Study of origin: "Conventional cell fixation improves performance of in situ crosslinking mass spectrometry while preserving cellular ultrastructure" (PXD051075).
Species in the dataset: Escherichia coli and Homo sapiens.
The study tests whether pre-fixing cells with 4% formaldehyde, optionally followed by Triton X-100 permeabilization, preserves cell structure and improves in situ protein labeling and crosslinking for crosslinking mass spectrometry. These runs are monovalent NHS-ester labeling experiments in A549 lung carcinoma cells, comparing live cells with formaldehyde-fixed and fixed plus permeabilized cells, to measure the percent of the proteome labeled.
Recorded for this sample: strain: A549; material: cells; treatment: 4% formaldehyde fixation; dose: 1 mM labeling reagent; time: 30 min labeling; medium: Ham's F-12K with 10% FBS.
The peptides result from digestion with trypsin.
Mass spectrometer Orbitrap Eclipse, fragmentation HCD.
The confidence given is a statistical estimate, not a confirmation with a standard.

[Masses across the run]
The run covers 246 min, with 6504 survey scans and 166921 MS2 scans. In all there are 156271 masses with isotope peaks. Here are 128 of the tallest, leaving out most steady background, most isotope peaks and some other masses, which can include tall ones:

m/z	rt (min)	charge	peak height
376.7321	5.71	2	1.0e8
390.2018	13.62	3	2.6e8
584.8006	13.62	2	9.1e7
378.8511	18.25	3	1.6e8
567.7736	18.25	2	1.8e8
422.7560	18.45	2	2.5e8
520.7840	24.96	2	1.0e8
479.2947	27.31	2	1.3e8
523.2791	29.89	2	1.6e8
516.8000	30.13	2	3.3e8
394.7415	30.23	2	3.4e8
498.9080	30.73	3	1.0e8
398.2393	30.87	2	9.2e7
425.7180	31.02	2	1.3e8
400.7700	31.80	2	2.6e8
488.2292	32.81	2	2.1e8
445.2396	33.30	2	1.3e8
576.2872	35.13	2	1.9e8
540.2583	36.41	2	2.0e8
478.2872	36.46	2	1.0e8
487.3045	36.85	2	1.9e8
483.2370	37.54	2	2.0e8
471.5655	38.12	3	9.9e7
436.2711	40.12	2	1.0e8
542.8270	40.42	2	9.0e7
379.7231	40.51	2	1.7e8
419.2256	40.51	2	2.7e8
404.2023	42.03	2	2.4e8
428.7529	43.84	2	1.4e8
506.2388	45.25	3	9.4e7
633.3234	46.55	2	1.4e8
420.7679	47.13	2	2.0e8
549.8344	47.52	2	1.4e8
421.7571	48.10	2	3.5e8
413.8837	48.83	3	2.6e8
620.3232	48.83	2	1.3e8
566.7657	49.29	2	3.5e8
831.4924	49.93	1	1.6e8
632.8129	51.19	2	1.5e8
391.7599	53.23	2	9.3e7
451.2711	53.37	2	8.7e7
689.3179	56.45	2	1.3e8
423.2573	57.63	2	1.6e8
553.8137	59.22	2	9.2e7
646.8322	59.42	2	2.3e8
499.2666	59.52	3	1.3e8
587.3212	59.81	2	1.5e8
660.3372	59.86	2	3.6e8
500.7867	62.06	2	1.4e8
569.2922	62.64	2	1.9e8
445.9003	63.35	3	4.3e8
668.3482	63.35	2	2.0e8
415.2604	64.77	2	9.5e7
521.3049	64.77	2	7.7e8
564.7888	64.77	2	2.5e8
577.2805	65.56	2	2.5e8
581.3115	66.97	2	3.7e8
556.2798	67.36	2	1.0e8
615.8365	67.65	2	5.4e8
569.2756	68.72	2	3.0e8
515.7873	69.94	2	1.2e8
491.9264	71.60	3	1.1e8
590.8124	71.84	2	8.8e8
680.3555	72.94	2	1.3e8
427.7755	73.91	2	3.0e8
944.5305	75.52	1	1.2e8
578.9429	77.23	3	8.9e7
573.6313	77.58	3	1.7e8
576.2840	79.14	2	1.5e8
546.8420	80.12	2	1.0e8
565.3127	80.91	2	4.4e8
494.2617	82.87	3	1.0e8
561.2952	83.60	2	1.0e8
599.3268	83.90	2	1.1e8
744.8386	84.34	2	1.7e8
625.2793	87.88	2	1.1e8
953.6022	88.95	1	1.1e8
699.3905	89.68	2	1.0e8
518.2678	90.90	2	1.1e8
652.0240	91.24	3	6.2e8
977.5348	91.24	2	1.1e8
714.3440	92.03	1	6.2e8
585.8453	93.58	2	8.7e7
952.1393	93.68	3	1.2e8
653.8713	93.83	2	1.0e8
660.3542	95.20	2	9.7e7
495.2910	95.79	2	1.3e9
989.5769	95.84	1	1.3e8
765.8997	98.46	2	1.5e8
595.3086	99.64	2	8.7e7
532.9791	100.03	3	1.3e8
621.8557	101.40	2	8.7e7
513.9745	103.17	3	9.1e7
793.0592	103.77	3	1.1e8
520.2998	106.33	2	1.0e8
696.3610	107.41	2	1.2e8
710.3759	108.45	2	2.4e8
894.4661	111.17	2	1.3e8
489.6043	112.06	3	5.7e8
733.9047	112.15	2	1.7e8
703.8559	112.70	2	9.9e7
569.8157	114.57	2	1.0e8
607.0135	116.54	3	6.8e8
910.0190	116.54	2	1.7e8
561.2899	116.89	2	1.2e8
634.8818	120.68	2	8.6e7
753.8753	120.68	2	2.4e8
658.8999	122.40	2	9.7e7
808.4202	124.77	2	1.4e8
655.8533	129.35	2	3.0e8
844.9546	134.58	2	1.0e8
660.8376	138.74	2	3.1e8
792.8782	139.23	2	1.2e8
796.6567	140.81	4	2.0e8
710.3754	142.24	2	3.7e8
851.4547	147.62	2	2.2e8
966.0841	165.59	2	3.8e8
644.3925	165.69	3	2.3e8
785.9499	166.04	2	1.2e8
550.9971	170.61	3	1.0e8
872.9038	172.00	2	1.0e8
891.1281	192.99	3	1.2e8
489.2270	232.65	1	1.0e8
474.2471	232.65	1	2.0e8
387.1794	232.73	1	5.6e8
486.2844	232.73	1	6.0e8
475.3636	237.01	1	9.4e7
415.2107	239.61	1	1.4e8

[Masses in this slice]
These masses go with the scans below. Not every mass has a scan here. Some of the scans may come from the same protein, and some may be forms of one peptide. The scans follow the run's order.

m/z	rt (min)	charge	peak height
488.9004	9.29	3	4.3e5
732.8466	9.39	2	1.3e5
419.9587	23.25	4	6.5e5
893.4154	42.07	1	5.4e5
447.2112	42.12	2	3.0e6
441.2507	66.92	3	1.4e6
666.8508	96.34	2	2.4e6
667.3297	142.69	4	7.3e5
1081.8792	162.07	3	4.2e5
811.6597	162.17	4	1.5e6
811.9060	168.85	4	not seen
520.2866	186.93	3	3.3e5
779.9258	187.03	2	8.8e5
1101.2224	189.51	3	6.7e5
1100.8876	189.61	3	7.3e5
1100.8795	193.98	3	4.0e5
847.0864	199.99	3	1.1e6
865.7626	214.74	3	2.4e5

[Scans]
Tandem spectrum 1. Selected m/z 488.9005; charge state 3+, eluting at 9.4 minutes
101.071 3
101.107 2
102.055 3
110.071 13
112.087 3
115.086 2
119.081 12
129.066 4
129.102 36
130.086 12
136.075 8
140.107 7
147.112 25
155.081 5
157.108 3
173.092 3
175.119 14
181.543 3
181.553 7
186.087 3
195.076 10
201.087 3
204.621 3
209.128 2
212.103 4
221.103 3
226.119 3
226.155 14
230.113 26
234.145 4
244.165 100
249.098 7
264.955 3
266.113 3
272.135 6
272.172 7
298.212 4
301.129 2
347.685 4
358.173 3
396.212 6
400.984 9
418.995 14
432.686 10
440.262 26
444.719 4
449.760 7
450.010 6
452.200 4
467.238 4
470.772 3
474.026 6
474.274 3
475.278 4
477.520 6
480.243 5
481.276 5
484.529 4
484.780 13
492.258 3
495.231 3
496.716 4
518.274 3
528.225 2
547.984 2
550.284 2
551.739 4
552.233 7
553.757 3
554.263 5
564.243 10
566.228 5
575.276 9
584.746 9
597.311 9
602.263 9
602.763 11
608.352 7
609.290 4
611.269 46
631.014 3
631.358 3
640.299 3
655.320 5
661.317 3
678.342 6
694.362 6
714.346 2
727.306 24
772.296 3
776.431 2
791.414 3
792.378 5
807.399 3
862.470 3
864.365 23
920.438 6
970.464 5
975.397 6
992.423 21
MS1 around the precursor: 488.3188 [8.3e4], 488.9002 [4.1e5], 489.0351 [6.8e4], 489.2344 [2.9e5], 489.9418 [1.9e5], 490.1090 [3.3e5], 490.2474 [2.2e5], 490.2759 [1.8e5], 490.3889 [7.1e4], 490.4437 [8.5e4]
Matches:
1. TQQHYYERDPK, confident
Protein: Glycogen phosphorylase, brain form (PYGB, P11216)
Fragment annotation: 101.071 (immonium Q), 101.107 (immonium K), 102.055 (immonium E), 110.071 (immonium H), 112.087 (immonium R-NH3), 129.102 (y1-H2O), 130.086 (y1-NH3), 136.075 (immonium Y), 147.112 (y1), 212.103 (b2-H2O), 226.155 (y2-H2O), 230.113 (b2), 244.165 (y2), 358.173 (b3), 467.238 (a4), 495.231 (b4), 553.757 (b8++), 554.263 (y8++), 564.243 (int. YERD), 602.263 (b9-H2O++), 602.763 (b9-H2O++ 13C), 609.290 (y9-H2O++), 611.269 (b9++), 807.399 (y6), 970.464 (y7)

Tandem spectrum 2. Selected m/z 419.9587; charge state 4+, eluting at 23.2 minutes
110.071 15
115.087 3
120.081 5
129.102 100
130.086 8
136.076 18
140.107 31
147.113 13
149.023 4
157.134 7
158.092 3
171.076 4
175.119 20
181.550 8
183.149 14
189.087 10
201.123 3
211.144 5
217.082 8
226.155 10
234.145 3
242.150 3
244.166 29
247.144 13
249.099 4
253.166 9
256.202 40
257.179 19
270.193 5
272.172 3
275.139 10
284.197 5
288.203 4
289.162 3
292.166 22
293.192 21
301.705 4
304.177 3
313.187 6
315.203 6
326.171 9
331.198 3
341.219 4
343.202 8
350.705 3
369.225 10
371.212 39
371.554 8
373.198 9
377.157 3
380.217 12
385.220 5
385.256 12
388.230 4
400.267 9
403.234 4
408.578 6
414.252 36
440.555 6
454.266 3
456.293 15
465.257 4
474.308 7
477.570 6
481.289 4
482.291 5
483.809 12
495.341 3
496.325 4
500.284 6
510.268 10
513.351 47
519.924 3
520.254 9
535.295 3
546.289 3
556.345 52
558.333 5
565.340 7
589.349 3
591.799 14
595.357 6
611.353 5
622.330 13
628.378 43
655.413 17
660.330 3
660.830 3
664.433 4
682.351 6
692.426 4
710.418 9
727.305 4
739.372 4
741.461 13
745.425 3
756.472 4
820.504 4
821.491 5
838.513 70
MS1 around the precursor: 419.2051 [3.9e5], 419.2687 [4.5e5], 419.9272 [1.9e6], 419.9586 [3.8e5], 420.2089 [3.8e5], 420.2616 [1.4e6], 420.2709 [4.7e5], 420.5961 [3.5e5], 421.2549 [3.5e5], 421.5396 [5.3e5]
Matches:
1. TQQHYYERDPK(prop)R, tentative
Protein: Glycogen phosphorylase, brain form (PYGB, P11216), if the peptide is right
Fragment annotation: 110.071 (immonium H), 136.076 (immonium Y), 158.092 (y1-NH3), 175.119 (y1), 440.555 (y9+++), 456.293 (y3), 510.268 (y7++), 591.799 (y8++), 660.330 (y9++), 660.830 (y9++ 13C)

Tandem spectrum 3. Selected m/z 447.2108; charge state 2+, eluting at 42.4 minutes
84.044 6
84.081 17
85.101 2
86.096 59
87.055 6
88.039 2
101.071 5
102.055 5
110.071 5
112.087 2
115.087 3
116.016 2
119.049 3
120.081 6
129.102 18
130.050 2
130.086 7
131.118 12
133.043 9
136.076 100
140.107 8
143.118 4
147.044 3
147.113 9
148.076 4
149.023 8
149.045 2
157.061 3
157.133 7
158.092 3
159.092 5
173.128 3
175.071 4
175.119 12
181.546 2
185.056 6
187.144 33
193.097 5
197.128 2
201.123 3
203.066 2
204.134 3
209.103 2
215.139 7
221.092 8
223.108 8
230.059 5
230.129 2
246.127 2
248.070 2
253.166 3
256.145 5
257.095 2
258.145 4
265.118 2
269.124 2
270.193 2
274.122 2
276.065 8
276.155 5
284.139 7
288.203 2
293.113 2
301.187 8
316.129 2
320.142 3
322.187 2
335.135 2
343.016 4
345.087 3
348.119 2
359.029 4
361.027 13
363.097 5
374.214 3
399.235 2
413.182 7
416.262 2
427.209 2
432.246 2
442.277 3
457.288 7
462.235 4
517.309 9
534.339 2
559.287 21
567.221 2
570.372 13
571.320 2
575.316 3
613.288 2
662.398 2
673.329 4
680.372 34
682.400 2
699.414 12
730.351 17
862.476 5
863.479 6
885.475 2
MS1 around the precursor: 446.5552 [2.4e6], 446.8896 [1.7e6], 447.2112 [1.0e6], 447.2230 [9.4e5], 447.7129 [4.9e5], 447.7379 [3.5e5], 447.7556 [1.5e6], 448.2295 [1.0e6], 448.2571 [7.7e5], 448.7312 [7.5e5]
Matches:
1. YGNPWEK, confident
Protein: Glycogen phosphorylase, brain form (PYGB, P11216) (or a close relative)
Fragment annotation: 84.044 (immonium E-H2O), 84.081 (immonium K-NH3), 87.055 (immonium N), 102.055 (immonium E), 129.102 (y1-H2O), 130.086 (y1-NH3), 136.076 (immonium Y), 147.113 (y1), 159.092 (immonium W), 193.097 (a2), 221.092 (b2), 258.145 (y2-H2O), 269.124 (int. GNP), 276.155 (y2), 335.135 (b3), 413.182 (int. PWE), 462.235 (y3), 559.287 (y4), 673.329 (y5), 730.351 (y6)
Looks chimeric with: LC(cam)DSYEIRPGK [z=3] - 204.134 (y2), 274.122 (b2), 301.187 (y3), 457.288 (y4), 570.372 (y5), 699.414 (y6), 862.476 (y7)

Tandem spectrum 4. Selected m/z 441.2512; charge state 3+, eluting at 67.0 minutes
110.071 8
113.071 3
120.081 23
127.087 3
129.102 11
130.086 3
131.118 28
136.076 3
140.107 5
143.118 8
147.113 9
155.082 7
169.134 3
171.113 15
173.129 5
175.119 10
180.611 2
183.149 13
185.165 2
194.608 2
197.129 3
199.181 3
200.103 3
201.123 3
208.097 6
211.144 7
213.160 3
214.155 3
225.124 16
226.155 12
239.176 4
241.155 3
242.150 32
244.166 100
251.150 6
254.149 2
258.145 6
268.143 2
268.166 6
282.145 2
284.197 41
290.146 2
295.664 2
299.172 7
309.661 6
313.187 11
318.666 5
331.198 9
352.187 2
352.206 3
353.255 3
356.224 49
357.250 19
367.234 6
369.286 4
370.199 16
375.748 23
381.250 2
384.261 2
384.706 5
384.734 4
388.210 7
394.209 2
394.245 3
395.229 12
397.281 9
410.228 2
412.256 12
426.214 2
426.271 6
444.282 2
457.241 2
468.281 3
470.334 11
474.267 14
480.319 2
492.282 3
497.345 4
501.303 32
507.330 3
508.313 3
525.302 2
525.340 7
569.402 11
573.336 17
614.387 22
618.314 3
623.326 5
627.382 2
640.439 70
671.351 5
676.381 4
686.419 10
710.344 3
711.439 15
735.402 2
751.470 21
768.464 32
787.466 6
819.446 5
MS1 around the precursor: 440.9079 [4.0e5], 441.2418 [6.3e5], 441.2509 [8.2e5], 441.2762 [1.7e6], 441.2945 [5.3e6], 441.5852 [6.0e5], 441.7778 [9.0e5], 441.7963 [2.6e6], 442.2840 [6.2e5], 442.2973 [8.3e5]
Matches:
1. HLHFTLVK(prop)DR, tentative
Protein: Glycogen phosphorylase, brain form (PYGB, P11216) (or a close relative), if the peptide is right
Fragment annotation: 110.071 (immonium H), 120.081 (immonium F), 175.119 (y1), 194.608 (b3++), 251.150 (b2), 268.143 (b4++), 290.146 (y2), 309.661 (b5-H2O++), 318.666 (b5++), 370.199 (b3-H2O), 388.210 (b3), 457.241 (y3-NH3), 474.267 (y3), 573.336 (y4), 618.314 (b5-H2O), 686.419 (y5), 787.466 (y6)

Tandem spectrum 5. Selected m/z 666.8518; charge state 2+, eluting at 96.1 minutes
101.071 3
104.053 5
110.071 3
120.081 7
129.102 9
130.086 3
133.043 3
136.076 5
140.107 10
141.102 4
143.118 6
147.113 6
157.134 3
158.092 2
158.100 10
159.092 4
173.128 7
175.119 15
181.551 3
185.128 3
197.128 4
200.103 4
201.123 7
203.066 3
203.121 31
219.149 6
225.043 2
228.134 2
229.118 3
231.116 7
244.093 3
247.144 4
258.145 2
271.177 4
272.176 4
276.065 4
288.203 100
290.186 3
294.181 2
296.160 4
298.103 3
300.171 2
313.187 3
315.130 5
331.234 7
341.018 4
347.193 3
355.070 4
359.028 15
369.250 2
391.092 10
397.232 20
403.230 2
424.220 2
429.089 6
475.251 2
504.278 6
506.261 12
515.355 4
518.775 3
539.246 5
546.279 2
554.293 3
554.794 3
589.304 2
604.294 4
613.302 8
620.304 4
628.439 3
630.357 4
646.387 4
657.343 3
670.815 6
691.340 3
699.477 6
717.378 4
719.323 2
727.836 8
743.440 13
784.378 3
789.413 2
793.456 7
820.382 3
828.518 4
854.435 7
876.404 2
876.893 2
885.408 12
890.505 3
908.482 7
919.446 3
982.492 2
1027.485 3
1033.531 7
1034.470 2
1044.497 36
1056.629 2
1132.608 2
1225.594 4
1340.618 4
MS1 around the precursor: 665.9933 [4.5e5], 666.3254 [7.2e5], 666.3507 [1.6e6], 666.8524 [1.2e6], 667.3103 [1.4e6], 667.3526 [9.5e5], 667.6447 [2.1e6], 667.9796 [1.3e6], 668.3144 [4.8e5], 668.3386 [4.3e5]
Matches:
1. LWSAK(prop)APNDFK, tentative
Protein: Glycogen phosphorylase, brain form (PYGB, P11216), if the peptide is right
Fragment annotation: 120.081 (immonium F), 129.102 (y1-H2O), 130.086 (y1-NH3), 147.113 (y1), 159.092 (immonium W), 272.176 (a2), 294.181 (y2), 300.171 (b2), 620.304 (y5), 691.340 (y6), 1033.531 (y9)

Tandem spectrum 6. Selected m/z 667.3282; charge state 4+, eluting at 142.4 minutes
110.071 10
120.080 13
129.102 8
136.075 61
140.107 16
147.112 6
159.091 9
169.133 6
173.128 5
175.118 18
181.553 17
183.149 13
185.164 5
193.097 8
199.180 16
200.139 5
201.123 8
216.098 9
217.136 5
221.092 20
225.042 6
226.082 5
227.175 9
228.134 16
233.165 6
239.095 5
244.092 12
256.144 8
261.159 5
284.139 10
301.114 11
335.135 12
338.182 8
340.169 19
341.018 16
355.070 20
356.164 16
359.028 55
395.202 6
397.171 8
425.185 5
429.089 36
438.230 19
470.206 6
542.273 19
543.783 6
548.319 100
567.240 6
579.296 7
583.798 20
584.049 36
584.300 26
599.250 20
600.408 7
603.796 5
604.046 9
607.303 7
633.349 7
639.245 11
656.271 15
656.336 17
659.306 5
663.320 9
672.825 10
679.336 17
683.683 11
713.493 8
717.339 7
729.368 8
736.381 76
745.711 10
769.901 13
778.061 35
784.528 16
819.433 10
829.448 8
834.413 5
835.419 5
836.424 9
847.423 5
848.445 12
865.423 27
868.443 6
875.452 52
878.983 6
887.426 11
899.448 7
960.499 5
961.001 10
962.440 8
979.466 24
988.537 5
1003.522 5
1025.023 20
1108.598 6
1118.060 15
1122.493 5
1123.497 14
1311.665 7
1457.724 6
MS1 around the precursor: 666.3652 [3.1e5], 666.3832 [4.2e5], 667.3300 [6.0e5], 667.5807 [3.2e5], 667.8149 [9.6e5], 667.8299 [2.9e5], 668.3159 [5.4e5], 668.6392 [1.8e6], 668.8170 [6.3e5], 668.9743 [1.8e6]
Matches:
1. YGNPWEK(prop)ARPEYMLPVHFYGR, fairly confident
Protein: Glycogen phosphorylase, brain form (PYGB, P11216)
Fragment annotation: 110.071 (immonium H), 120.080 (immonium F), 136.075 (immonium Y), 159.091 (immonium W), 175.118 (y1), 193.097 (a2), 221.092 (b2), 335.135 (b3), 340.169 (y5++), 395.202 (y3), 438.230 (y7++), 542.273 (y4), 579.296 (y14+++), 583.798 (y18++++), 584.049 (y18++++ 13C), 584.300 (y18++++ 13C2), 679.336 (y5), 683.683 (y16+++), 745.711 (y17+++), 778.061 (y18+++), 868.443 (y14++), 875.452 (y7), 887.426 (b14-H2O++), 960.499 (y15++), 961.001 (y15++ 13C), 988.537 (y8), 1025.023 (y16++), 1118.060 (y17++)

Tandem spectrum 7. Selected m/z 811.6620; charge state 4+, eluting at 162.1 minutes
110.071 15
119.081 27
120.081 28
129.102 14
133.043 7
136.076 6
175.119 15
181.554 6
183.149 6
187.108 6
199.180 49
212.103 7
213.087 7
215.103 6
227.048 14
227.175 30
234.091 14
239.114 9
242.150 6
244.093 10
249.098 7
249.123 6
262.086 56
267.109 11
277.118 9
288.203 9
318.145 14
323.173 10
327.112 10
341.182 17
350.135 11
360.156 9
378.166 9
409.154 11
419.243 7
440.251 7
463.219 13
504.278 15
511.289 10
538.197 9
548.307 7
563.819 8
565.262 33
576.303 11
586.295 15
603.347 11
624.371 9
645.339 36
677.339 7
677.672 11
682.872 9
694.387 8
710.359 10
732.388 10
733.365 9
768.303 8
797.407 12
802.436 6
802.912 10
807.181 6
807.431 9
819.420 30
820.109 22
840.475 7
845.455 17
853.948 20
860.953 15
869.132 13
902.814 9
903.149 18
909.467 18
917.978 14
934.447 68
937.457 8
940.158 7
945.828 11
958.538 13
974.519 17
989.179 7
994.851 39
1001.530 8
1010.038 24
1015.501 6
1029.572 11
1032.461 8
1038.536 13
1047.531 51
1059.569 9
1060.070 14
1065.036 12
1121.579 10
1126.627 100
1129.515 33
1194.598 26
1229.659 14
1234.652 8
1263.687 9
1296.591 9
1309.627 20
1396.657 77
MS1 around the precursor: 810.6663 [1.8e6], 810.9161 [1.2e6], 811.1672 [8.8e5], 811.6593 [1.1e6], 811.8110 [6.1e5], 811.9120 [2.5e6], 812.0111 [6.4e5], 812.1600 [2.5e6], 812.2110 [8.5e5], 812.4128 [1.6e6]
Matches:
1. TC(cam)FETFPDKVAIQLNDTHPALSIPELMR, confident
Protein: Glycogen phosphorylase, brain form (PYGB, P11216)
Fragment annotation: 110.071 (immonium H), 120.081 (immonium F), 133.043 (immonium C(cam)), 175.119 (y1), 234.091 (a2), 262.086 (b2), 323.173 (y5++), 341.182 (int. PDK), 360.156 (int. FPD), 378.166 (int. FET), 409.154 (b3), 419.243 (y3), 440.251 (int. PDKV), 511.289 (int. PDKVA), 538.197 (b4), 563.819 (y10++), 624.371 (int. PDKVAI), 645.339 (y5), 682.872 (y12++), 768.303 (b6-H2O), 797.407 (y14++), 820.109 (y22+++), 845.455 (y7), 853.948 (y15++), 869.132 (y23+++), 902.814 (y24+++), 903.149 (y24+++ 13C), 909.467 (y16-NH3++), 917.978 (y16++), 945.828 (y25+++), 958.538 (y8), 974.519 (y17++), 994.851 (y26+++), 1001.530 (y18-NH3++), 1010.038 (y18++), 1029.572 (y9), 1059.569 (y19++), 1060.070 (y19++ 13C), 1126.627 (y10), 1229.659 (y22++), 1263.687 (y11), 1296.591 (b11)
Looks chimeric with: LLSDFLDSEVSELR [z=2] - 227.175 (b2), 288.203 (y2), 504.278 (y4), 576.303 (b5), 603.347 (y5), 732.388 (y6), 819.420 (y7), 934.447 (y8), 1047.531 (y9), 1194.598 (y10), 1309.627 (y11), 1396.657 (y12)

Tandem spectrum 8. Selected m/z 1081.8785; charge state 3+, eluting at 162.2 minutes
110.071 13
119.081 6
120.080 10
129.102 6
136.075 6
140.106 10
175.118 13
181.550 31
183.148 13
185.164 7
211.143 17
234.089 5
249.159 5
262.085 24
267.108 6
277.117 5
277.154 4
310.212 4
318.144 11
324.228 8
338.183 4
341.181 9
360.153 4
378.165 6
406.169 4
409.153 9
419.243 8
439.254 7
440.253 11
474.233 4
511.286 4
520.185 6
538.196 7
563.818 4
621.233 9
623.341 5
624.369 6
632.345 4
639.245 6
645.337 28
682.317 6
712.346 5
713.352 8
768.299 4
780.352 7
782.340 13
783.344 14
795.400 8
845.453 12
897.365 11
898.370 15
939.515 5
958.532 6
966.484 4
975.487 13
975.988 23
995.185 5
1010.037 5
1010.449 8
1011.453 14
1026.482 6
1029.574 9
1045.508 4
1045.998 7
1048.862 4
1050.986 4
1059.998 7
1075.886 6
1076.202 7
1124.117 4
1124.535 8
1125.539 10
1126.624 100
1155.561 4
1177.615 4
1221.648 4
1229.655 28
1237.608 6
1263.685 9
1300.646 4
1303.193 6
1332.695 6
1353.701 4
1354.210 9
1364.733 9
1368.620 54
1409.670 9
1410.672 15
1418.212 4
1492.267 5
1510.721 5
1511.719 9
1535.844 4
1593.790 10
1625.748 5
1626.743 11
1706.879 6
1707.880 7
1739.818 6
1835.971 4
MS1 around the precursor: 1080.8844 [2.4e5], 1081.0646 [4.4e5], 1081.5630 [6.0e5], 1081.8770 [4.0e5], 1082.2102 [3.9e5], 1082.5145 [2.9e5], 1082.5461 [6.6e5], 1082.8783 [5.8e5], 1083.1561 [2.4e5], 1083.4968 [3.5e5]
Same neutral mass as scan 7, at another charge and at about the same time. Shared peaks include that scan's y7, y8, y9, y10, y10++, y11, y18++ and y22++.
Matches:
1. TC(cam)FETFPDKVAIQLNDTHPALSIPELMR, confident
Protein: Glycogen phosphorylase, brain form (PYGB, P11216)
Fragment annotation: 110.071 (immonium H), 120.080 (immonium F), 175.118 (y1), 183.148 (int. IP-CO), 211.143 (int. IP), 234.089 (a2), 262.085 (b2), 277.117 (int. FE), 341.181 (int. PDK), 360.153 (int. FPD), 378.165 (int. FET), 409.153 (b3), 419.243 (y3), 511.286 (int. PDKVA), 520.185 (b4-H2O), 538.196 (b4), 563.818 (y10++), 621.233 (b5-H2O), 623.341 (y11-H2O++), 624.369 (int. PDKVAI), 632.345 (y11++), 639.245 (b5), 645.337 (y5), 768.299 (b6-H2O), 845.453 (y7), 958.532 (y8), 1010.037 (y18++), 1029.574 (y9), 1050.986 (b18-NH3++), 1076.202 (p-NH3+++), 1126.624 (y10), 1229.655 (y22++), 1263.685 (y11), 1303.193 (y23++), 1364.733 (y12), 1409.670 (b12), 1410.672 (b12 13C), 1593.790 (y14), 1706.879 (y15), 1707.880 (y15 13C)
Looks chimeric with: IYFGSNIPNMFVDSSC(cam)ALK [z=2] - 277.154 (b2), 682.317 (b6), 780.352 (y7), 795.400 (b7), 1026.482 (y9), 1368.620 (y12)

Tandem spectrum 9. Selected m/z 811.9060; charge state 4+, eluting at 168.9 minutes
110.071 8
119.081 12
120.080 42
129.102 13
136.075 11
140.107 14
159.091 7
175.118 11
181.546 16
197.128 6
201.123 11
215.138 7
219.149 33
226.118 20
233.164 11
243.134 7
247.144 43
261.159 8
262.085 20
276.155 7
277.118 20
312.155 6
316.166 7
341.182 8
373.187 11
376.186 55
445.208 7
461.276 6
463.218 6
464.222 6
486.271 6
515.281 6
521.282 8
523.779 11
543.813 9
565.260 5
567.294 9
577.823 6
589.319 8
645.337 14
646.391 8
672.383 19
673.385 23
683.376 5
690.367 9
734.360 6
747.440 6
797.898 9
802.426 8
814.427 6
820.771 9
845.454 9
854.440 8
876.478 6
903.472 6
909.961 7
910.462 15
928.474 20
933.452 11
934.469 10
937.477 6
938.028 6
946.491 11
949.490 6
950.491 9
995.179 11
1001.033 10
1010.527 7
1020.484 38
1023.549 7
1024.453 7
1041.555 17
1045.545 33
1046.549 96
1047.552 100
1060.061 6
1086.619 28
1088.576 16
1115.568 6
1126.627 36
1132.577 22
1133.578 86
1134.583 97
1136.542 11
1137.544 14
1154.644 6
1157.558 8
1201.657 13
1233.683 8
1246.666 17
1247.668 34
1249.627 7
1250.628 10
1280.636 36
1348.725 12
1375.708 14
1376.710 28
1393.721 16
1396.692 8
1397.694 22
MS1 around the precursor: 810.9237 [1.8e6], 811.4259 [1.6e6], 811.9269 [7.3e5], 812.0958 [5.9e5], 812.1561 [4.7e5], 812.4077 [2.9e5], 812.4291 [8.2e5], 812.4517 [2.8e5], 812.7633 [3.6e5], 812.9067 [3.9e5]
Compared with scan 7, this peptide measures about 0.98 Da heavier. The peaks in common include that scan's b2, y1, y5, y7 and y10. Shifted by that mass, divided by the ion's charge: scan 7's y14++ to 797.898, y15++ to 854.440, y18++ to 1010.527, y19++ to 1060.061, y26+++ to 995.179.
Matches:
1. TC(cam)FETFPDKVAIQLN(deam)DTHPALSIPELMR, fairly confident
Protein: Glycogen phosphorylase, brain form (PYGB, P11216)
Fragment annotation: 110.071 (immonium H), 120.080 (immonium F), 175.118 (y1), 262.085 (b2), 645.337 (y5), 797.898 (y14++), 845.454 (y7), 854.440 (y15++), 909.961 (y16-NH3++), 910.462 (y16-NH3++ 13C), 995.179 (y26+++), 1010.527 (y18++), 1060.061 (y19++), 1126.627 (y10), 1246.666 (y11-NH3)

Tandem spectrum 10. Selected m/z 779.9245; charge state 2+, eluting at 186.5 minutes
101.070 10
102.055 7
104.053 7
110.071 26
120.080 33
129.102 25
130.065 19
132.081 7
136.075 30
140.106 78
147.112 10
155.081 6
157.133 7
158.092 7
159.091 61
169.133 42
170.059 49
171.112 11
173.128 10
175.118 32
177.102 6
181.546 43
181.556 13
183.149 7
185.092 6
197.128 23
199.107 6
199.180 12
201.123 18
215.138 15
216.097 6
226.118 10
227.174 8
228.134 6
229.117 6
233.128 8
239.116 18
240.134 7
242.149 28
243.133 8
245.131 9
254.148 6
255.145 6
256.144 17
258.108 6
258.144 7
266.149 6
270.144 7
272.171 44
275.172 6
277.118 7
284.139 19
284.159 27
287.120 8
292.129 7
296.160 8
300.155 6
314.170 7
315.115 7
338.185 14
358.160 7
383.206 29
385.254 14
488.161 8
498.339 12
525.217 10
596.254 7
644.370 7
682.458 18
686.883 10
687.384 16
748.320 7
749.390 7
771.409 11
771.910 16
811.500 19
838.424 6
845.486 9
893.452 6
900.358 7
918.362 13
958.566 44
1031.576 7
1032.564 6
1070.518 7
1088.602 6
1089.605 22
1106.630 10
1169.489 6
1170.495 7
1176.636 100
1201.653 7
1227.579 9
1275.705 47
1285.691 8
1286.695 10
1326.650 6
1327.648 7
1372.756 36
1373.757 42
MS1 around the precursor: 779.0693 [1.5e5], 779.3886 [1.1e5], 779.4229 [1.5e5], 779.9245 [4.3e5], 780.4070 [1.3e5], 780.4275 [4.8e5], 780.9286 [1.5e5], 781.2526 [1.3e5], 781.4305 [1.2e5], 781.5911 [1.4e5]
Matches:
1. WPVSMFEK(prop)LLPR, fairly confident
Protein: Glycogen phosphorylase, brain form (PYGB, P11216)
Fragment annotation: 102.055 (immonium E), 104.053 (immonium M), 120.080 (immonium F), 158.092 (y1-NH3), 159.091 (immonium W), 175.118 (y1), 255.145 (y2-NH3), 256.144 (a2), 266.149 (int. PVS-H2O), 272.171 (y2), 284.139 (b2), 284.159 (int. PVS), 383.206 (b3), 385.254 (y3), 498.339 (y4), 682.458 (y5), 686.883 (y11++), 687.384 (y11++ 13C), 771.409 (p-NH3++), 771.910 (p-NH3++ 13C), 811.500 (y6), 958.566 (y7), 1089.605 (y8), 1176.636 (y9), 1275.705 (y10), 1372.756 (y11), 1373.757 (y11 13C)

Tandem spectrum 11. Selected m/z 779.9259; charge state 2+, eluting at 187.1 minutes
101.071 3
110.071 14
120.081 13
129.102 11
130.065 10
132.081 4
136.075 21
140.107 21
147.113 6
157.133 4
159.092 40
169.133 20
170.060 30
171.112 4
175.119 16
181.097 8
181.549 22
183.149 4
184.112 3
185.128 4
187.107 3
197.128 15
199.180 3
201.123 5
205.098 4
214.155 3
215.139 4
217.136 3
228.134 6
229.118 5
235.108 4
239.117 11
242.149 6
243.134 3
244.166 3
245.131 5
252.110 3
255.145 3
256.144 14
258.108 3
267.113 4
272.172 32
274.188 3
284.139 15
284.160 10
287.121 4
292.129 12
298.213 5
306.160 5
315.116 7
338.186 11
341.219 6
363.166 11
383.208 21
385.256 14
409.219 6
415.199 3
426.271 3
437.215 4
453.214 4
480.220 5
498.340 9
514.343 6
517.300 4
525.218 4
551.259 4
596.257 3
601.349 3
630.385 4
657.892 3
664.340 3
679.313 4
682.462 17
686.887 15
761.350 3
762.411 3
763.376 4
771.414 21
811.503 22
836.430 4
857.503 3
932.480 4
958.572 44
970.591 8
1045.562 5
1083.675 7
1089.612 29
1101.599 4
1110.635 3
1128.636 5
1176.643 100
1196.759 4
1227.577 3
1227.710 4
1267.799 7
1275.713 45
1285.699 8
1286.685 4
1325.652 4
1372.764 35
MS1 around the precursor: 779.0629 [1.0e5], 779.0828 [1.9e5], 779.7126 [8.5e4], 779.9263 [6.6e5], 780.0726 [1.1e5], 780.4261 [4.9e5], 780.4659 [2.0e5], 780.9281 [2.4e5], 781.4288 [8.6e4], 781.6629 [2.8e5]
Same precursor as scan 10. The peaks in common include that scan's y5, y6, y7, y8, y9, y10, y11 and y11++.
Matches:
1. WPVSMFEK(prop)LLPR, fairly confident
Protein: Glycogen phosphorylase, brain form (PYGB, P11216)
Fragment annotation: 120.081 (immonium F), 159.092 (immonium W), 169.133 (int. PV-CO), 175.119 (y1), 187.107 (int. VS), 197.128 (int. PV), 255.145 (y2-NH3), 256.144 (a2), 272.172 (y2), 284.139 (b2), 284.160 (int. PVS), 298.213 (int. K(prop)L), 383.208 (b3), 385.256 (y3), 415.199 (int. PVSM), 498.340 (y4), 682.462 (y5), 686.887 (y11++), 771.414 (p-NH3++), 811.503 (y6), 958.572 (y7), 1089.612 (y8), 1176.643 (y9), 1275.713 (y10), 1372.764 (y11)

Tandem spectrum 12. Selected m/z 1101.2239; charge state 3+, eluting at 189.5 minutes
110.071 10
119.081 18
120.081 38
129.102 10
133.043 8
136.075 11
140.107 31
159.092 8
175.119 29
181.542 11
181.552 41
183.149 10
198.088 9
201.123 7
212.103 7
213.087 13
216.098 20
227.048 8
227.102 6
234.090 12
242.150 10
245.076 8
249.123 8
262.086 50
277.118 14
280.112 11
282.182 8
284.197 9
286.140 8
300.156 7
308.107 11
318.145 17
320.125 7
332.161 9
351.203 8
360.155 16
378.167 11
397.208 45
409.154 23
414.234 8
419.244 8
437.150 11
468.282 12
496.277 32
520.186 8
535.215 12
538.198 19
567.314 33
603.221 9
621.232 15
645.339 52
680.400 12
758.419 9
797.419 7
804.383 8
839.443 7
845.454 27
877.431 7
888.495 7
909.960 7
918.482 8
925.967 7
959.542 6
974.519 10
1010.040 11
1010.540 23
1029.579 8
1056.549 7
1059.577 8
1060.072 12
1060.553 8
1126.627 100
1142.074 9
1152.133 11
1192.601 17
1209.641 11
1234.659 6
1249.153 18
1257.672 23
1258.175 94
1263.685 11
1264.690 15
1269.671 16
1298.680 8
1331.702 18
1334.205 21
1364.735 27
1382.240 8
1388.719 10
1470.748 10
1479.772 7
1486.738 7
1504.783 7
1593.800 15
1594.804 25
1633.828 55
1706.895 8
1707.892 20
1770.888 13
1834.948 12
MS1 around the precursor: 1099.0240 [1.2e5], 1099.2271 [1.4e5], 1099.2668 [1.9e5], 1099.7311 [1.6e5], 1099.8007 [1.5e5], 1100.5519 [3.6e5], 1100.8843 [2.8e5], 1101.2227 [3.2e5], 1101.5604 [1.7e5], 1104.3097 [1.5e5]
Matches:
1. TC(cam)FETFPDK(prop)VAIQLNDTHPALSIPELMR selected as M+2, fairly confident
Protein: Glycogen phosphorylase, brain form (PYGB, P11216)
Fragment annotation: 110.071 (immonium H), 120.081 (immonium F), 133.043 (immonium C(cam)), 175.119 (y1), 234.090 (a2), 262.086 (b2), 282.182 (int. PAL), 284.197 (int. VAI), 360.155 (int. FPD), 378.167 (int. FET), 397.208 (int. PDK(prop)), 409.154 (b3), 419.244 (y3), 437.150 (int. C(cam)FE), 496.277 (int. PDK(prop)V), 520.186 (b4-H2O), 538.198 (b4), 567.314 (int. PDK(prop)VA), 621.232 (b5-H2O), 645.339 (y5), 680.400 (int. PDK(prop)VAI), 758.419 (y6), 845.454 (y7), 974.519 (y17++), 1010.040 (y18++), 1010.540 (y18++ 13C), 1029.579 (y9), 1059.577 (y19++), 1060.072 (y19++ 13C), 1126.627 (y10), 1249.153 (y22-NH3++), 1257.672 (y22++), 1258.175 (y22++ 13C), 1263.685 (y11), 1264.690 (y11 13C), 1364.735 (y12), 1479.772 (y13), 1593.800 (y14), 1594.804 (y14 13C), 1706.895 (y15), 1707.892 (y15 13C), 1834.948 (y16)

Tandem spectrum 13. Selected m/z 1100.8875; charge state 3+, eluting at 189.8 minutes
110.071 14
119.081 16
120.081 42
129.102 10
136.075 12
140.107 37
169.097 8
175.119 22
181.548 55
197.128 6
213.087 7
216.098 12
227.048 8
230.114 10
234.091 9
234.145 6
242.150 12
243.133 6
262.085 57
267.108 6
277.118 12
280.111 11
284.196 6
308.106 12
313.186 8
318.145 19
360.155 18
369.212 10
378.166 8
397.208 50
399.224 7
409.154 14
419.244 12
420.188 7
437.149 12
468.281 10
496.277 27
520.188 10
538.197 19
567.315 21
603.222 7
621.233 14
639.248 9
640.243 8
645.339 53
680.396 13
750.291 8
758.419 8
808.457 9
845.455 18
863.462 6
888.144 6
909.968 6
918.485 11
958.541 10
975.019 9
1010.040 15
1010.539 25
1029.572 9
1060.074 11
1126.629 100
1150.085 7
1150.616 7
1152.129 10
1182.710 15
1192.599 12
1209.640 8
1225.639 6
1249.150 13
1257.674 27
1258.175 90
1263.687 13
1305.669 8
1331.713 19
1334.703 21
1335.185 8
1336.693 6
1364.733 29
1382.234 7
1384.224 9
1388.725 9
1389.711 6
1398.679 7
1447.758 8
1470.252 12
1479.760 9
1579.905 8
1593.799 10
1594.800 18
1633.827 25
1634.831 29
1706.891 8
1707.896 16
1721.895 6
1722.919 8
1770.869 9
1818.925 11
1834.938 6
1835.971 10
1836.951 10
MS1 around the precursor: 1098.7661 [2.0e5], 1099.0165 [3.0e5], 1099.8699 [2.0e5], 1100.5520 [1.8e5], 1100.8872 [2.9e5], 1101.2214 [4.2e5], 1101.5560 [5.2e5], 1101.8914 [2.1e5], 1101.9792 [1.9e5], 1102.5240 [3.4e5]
Compared with scan 7, this peptide measures about 57.02 Da heavier. The peaks in common include that scan's y3, y5, y7, y8, y9, y10, y11 and y18++. Moved by the same mass, divided by the ion's charge: that scan's y22++ to 1258.175.
Matches:
1. TC(cam)FETFPDK(cam)VAIQLNDTHPALSIPELMR, leaning
Protein: Glycogen phosphorylase, brain form (PYGB, P11216), if the peptide is right
Fragment annotation: 110.071 (immonium H), 120.081 (immonium F), 169.097 (int. PA), 175.119 (y1), 213.087 (int. PD), 234.091 (a2), 242.150 (int. IQ), 243.133 (int. EL), 262.085 (b2), 277.118 (int. FE), 280.111 (int. C(cam)F-CO), 284.196 (int. VAI), 308.106 (int. C(cam)F), 313.186 (int. AIQ), 360.155 (int. FPD), 369.212 (int. PALS), 378.166 (int. FET), 409.154 (b3), 419.244 (y3), 437.149 (int. C(cam)FE), 520.188 (b4-H2O), 538.197 (b4), 621.233 (b5-H2O), 639.248 (b5), 645.339 (y5), 758.419 (y6), 845.455 (y7), 958.541 (y8), 1010.040 (y18++), 1010.539 (y18++ 13C), 1029.572 (y9), 1126.629 (y10), 1152.129 (y20++), 1209.640 (y21++), 1258.175 (y22++), 1263.687 (y11), 1331.713 (y23++), 1364.733 (y12), 1382.234 (y24++), 1479.760 (y13), 1593.799 (y14), 1594.800 (y14 13C), 1706.891 (y15), 1707.896 (y15 13C), 1834.938 (y16)

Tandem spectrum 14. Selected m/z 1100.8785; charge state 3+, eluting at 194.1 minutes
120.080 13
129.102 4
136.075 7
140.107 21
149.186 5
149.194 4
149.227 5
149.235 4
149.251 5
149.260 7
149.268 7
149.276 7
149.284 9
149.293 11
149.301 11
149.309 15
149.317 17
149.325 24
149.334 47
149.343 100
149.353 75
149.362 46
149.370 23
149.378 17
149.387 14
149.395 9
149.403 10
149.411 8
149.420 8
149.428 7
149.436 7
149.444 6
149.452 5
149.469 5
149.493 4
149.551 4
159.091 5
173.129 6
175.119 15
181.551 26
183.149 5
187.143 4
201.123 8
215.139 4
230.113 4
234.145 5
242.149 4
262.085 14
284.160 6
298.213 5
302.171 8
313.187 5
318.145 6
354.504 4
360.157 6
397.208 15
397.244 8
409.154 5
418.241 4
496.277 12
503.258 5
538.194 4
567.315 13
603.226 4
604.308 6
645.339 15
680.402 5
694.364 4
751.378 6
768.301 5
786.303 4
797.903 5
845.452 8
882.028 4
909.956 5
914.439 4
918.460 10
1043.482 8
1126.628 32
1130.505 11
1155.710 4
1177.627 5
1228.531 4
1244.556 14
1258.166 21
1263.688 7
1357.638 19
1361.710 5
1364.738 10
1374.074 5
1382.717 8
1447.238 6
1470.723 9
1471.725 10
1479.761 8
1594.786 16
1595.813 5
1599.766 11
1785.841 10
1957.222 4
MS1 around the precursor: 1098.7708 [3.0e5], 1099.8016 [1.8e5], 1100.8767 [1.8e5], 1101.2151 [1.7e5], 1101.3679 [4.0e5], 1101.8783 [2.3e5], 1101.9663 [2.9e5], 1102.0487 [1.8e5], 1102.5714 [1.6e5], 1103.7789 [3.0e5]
Matches:
1. TC(cam)FETFPDK(prop)VAIQLN(deam)DTHPALSIPELMR, tentative
Protein: Glycogen phosphorylase, brain form (PYGB, P11216), if the peptide is right
Fragment annotation: 120.080 (immonium F), 175.119 (y1), 262.085 (b2), 409.154 (b3), 538.194 (b4), 645.339 (y5), 768.301 (b6-H2O), 786.303 (b6), 797.903 (y14++), 845.452 (y7), 909.956 (y16-NH3++), 918.460 (y16++), 1126.628 (y10), 1258.166 (y22++), 1263.688 (y11), 1364.738 (y12), 1479.761 (y13), 1594.786 (y14)

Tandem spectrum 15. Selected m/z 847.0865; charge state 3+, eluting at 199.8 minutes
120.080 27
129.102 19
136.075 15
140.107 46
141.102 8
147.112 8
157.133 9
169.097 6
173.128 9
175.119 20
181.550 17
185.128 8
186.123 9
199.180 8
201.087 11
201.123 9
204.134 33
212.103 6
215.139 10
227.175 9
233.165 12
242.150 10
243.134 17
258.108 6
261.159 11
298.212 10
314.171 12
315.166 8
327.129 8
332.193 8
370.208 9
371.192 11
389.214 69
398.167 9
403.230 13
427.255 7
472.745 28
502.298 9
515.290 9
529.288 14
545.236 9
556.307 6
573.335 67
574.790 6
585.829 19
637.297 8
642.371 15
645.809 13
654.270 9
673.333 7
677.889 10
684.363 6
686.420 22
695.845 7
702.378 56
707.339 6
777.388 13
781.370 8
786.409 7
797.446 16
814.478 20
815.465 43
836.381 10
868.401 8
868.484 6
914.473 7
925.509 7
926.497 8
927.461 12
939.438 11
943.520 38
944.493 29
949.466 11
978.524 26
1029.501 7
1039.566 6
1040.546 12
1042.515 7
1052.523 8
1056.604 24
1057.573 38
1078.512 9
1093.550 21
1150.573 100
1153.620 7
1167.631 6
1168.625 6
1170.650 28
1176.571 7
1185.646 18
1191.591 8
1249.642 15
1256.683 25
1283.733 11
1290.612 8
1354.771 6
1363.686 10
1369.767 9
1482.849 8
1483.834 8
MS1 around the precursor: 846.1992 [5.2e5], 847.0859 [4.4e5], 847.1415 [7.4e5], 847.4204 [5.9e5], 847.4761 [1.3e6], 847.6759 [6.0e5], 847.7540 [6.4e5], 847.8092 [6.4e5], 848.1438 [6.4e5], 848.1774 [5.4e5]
Matches:
1. APNDFKLQDFNVGDYIEAVLDR, confident
Protein: Glycogen phosphorylase, brain form (PYGB, P11216)
Fragment annotation: 120.080 (immonium F), 136.075 (immonium Y), 141.102 (a2), 169.097 (b2), 175.119 (y1), 314.171 (int. IEA), 327.129 (int. PND), 398.167 (b4), 403.230 (y3), 502.298 (y4), 545.236 (b5), 556.307 (y5-NH3), 573.335 (y5), 637.297 (b11-NH3++), 645.809 (b11++), 673.333 (b6), 684.363 (y6-H2O), 702.378 (y6), 781.370 (b14++), 786.409 (b7), 797.446 (y7-H2O), 815.465 (y7), 914.473 (b8), 978.524 (y8), 1029.501 (b9), 1093.550 (y9), 1150.573 (y10), 1176.571 (b10), 1249.642 (y11), 1290.612 (b11), 1363.686 (y12)

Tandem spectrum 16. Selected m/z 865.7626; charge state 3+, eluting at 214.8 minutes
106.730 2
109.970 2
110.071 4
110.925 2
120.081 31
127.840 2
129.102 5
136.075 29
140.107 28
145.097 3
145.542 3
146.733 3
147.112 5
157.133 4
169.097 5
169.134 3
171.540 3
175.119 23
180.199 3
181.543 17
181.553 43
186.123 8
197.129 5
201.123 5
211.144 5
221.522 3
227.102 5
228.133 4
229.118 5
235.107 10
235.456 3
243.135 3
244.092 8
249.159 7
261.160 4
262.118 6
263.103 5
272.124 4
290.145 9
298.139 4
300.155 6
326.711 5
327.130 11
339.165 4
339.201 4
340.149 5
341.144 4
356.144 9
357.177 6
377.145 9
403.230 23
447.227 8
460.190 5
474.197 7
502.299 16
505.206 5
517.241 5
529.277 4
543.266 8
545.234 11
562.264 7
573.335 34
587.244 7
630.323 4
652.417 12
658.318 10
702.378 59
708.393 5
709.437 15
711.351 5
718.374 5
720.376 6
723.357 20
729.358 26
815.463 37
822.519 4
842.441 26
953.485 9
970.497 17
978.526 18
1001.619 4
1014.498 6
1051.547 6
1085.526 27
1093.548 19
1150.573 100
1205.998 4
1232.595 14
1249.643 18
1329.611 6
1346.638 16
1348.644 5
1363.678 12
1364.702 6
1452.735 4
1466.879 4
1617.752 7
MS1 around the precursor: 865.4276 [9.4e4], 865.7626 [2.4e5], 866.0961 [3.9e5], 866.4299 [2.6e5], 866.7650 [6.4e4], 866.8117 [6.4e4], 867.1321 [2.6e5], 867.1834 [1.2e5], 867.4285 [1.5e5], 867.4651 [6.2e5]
Relative to scan 15, this peptide measures about 56.03 Da heavier. Recurring here: scan 15's y5, y6, y7, y8, y9, y10, y11 and y12. Moved by the same mass: that scan's b6 to 729.358, b7 to 842.441, b8 to 970.497, b9 to 1085.526, b10 to 1232.595.
Matches:
1. APNDFK(prop)LQDFNVGDYIEAVLDR, fairly confident
Protein: Glycogen phosphorylase, brain form (PYGB, P11216)
Fragment annotation: 120.081 (immonium F), 136.075 (immonium Y), 169.097 (b2), 175.119 (y1), 201.123 (int. LD-CO), 229.118 (int. LD), 235.107 (int. DF-CO), 243.135 (int. IE), 244.092 (int. QD), 262.118 (int. FN), 263.103 (int. DF), 272.124 (int. VGD), 290.145 (y2), 300.155 (int. EAV), 327.130 (int. PND), 357.177 (int. LQD), 377.145 (int. NDF), 403.230 (y3), 447.227 (int. DFK(prop)), 474.197 (int. PNDF), 502.299 (y4), 505.206 (int. QDFN), 517.241 (a5), 543.266 (b9++), 545.234 (b5), 573.335 (y5), 658.318 (int. PNDFK(prop)), 702.378 (y6), 711.351 (b6-H2O), 723.357 (b12++), 729.358 (b6), 815.463 (y7), 842.441 (b7), 970.497 (b8), 978.526 (y8), 1085.526 (b9), 1093.548 (y9), 1150.573 (y10), 1232.595 (b10), 1249.643 (y11), 1329.611 (b11-NH3), 1346.638 (b11), 1363.678 (y12), 1617.752 (b14)

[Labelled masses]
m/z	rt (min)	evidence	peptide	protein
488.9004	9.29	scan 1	TQQHYYERDPK	PYGB
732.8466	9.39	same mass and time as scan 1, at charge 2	TQQHYYERDPK	PYGB
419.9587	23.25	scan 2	TQQHYYERDPK(prop)R (only a guess)	PYGB, if the peptide is right
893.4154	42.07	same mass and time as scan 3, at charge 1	YGNPWEK	PYGB (or a close relative)
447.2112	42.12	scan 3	YGNPWEK	PYGB (or a close relative)
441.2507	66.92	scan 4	HLHFTLVK(prop)DR (only a guess)	PYGB (or a close relative), if the peptide is right
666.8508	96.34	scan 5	LWSAK(prop)APNDFK (only a guess)	PYGB, if the peptide is right
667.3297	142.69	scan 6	YGNPWEK(prop)ARPEYMLPVHFYGR	PYGB
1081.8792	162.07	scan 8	TC(cam)FETFPDKVAIQLNDTHPALSIPELMR	PYGB
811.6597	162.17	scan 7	TC(cam)FETFPDKVAIQLNDTHPALSIPELMR	PYGB
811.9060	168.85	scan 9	TC(cam)FETFPDKVAIQLN(deam)DTHPALSIPELMR	PYGB
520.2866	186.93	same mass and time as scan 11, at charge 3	WPVSMFEK(prop)LLPR	PYGB
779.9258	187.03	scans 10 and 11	WPVSMFEK(prop)LLPR	PYGB
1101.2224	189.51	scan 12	TC(cam)FETFPDK(prop)VAIQLNDTHPALSIPELMR selected as M+2	PYGB
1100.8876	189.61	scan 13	TC(cam)FETFPDK(cam)VAIQLNDTHPALSIPELMR (uncertain)	PYGB, if the peptide is right
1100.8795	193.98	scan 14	TC(cam)FETFPDK(prop)VAIQLN(deam)DTHPALSIPELMR (only a guess)	PYGB, if the peptide is right
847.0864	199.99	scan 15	APNDFKLQDFNVGDYIEAVLDR	PYGB
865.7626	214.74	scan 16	APNDFK(prop)LQDFNVGDYIEAVLDR	PYGB

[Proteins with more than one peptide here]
- Scans 1, 3, 6, 7, 8, 9, 10, 11, 12, 15 and 16: 6 peptides of Glycogen phosphorylase, brain form (PYGB, P11216). These scans cover residues 71-81, 186-206, 249-270, 325-352 and 388-399 of its 843 residues. 1 of the peptides could also come from a close relative. Scans 2, 4, 5, 13 and 14 may belong here too.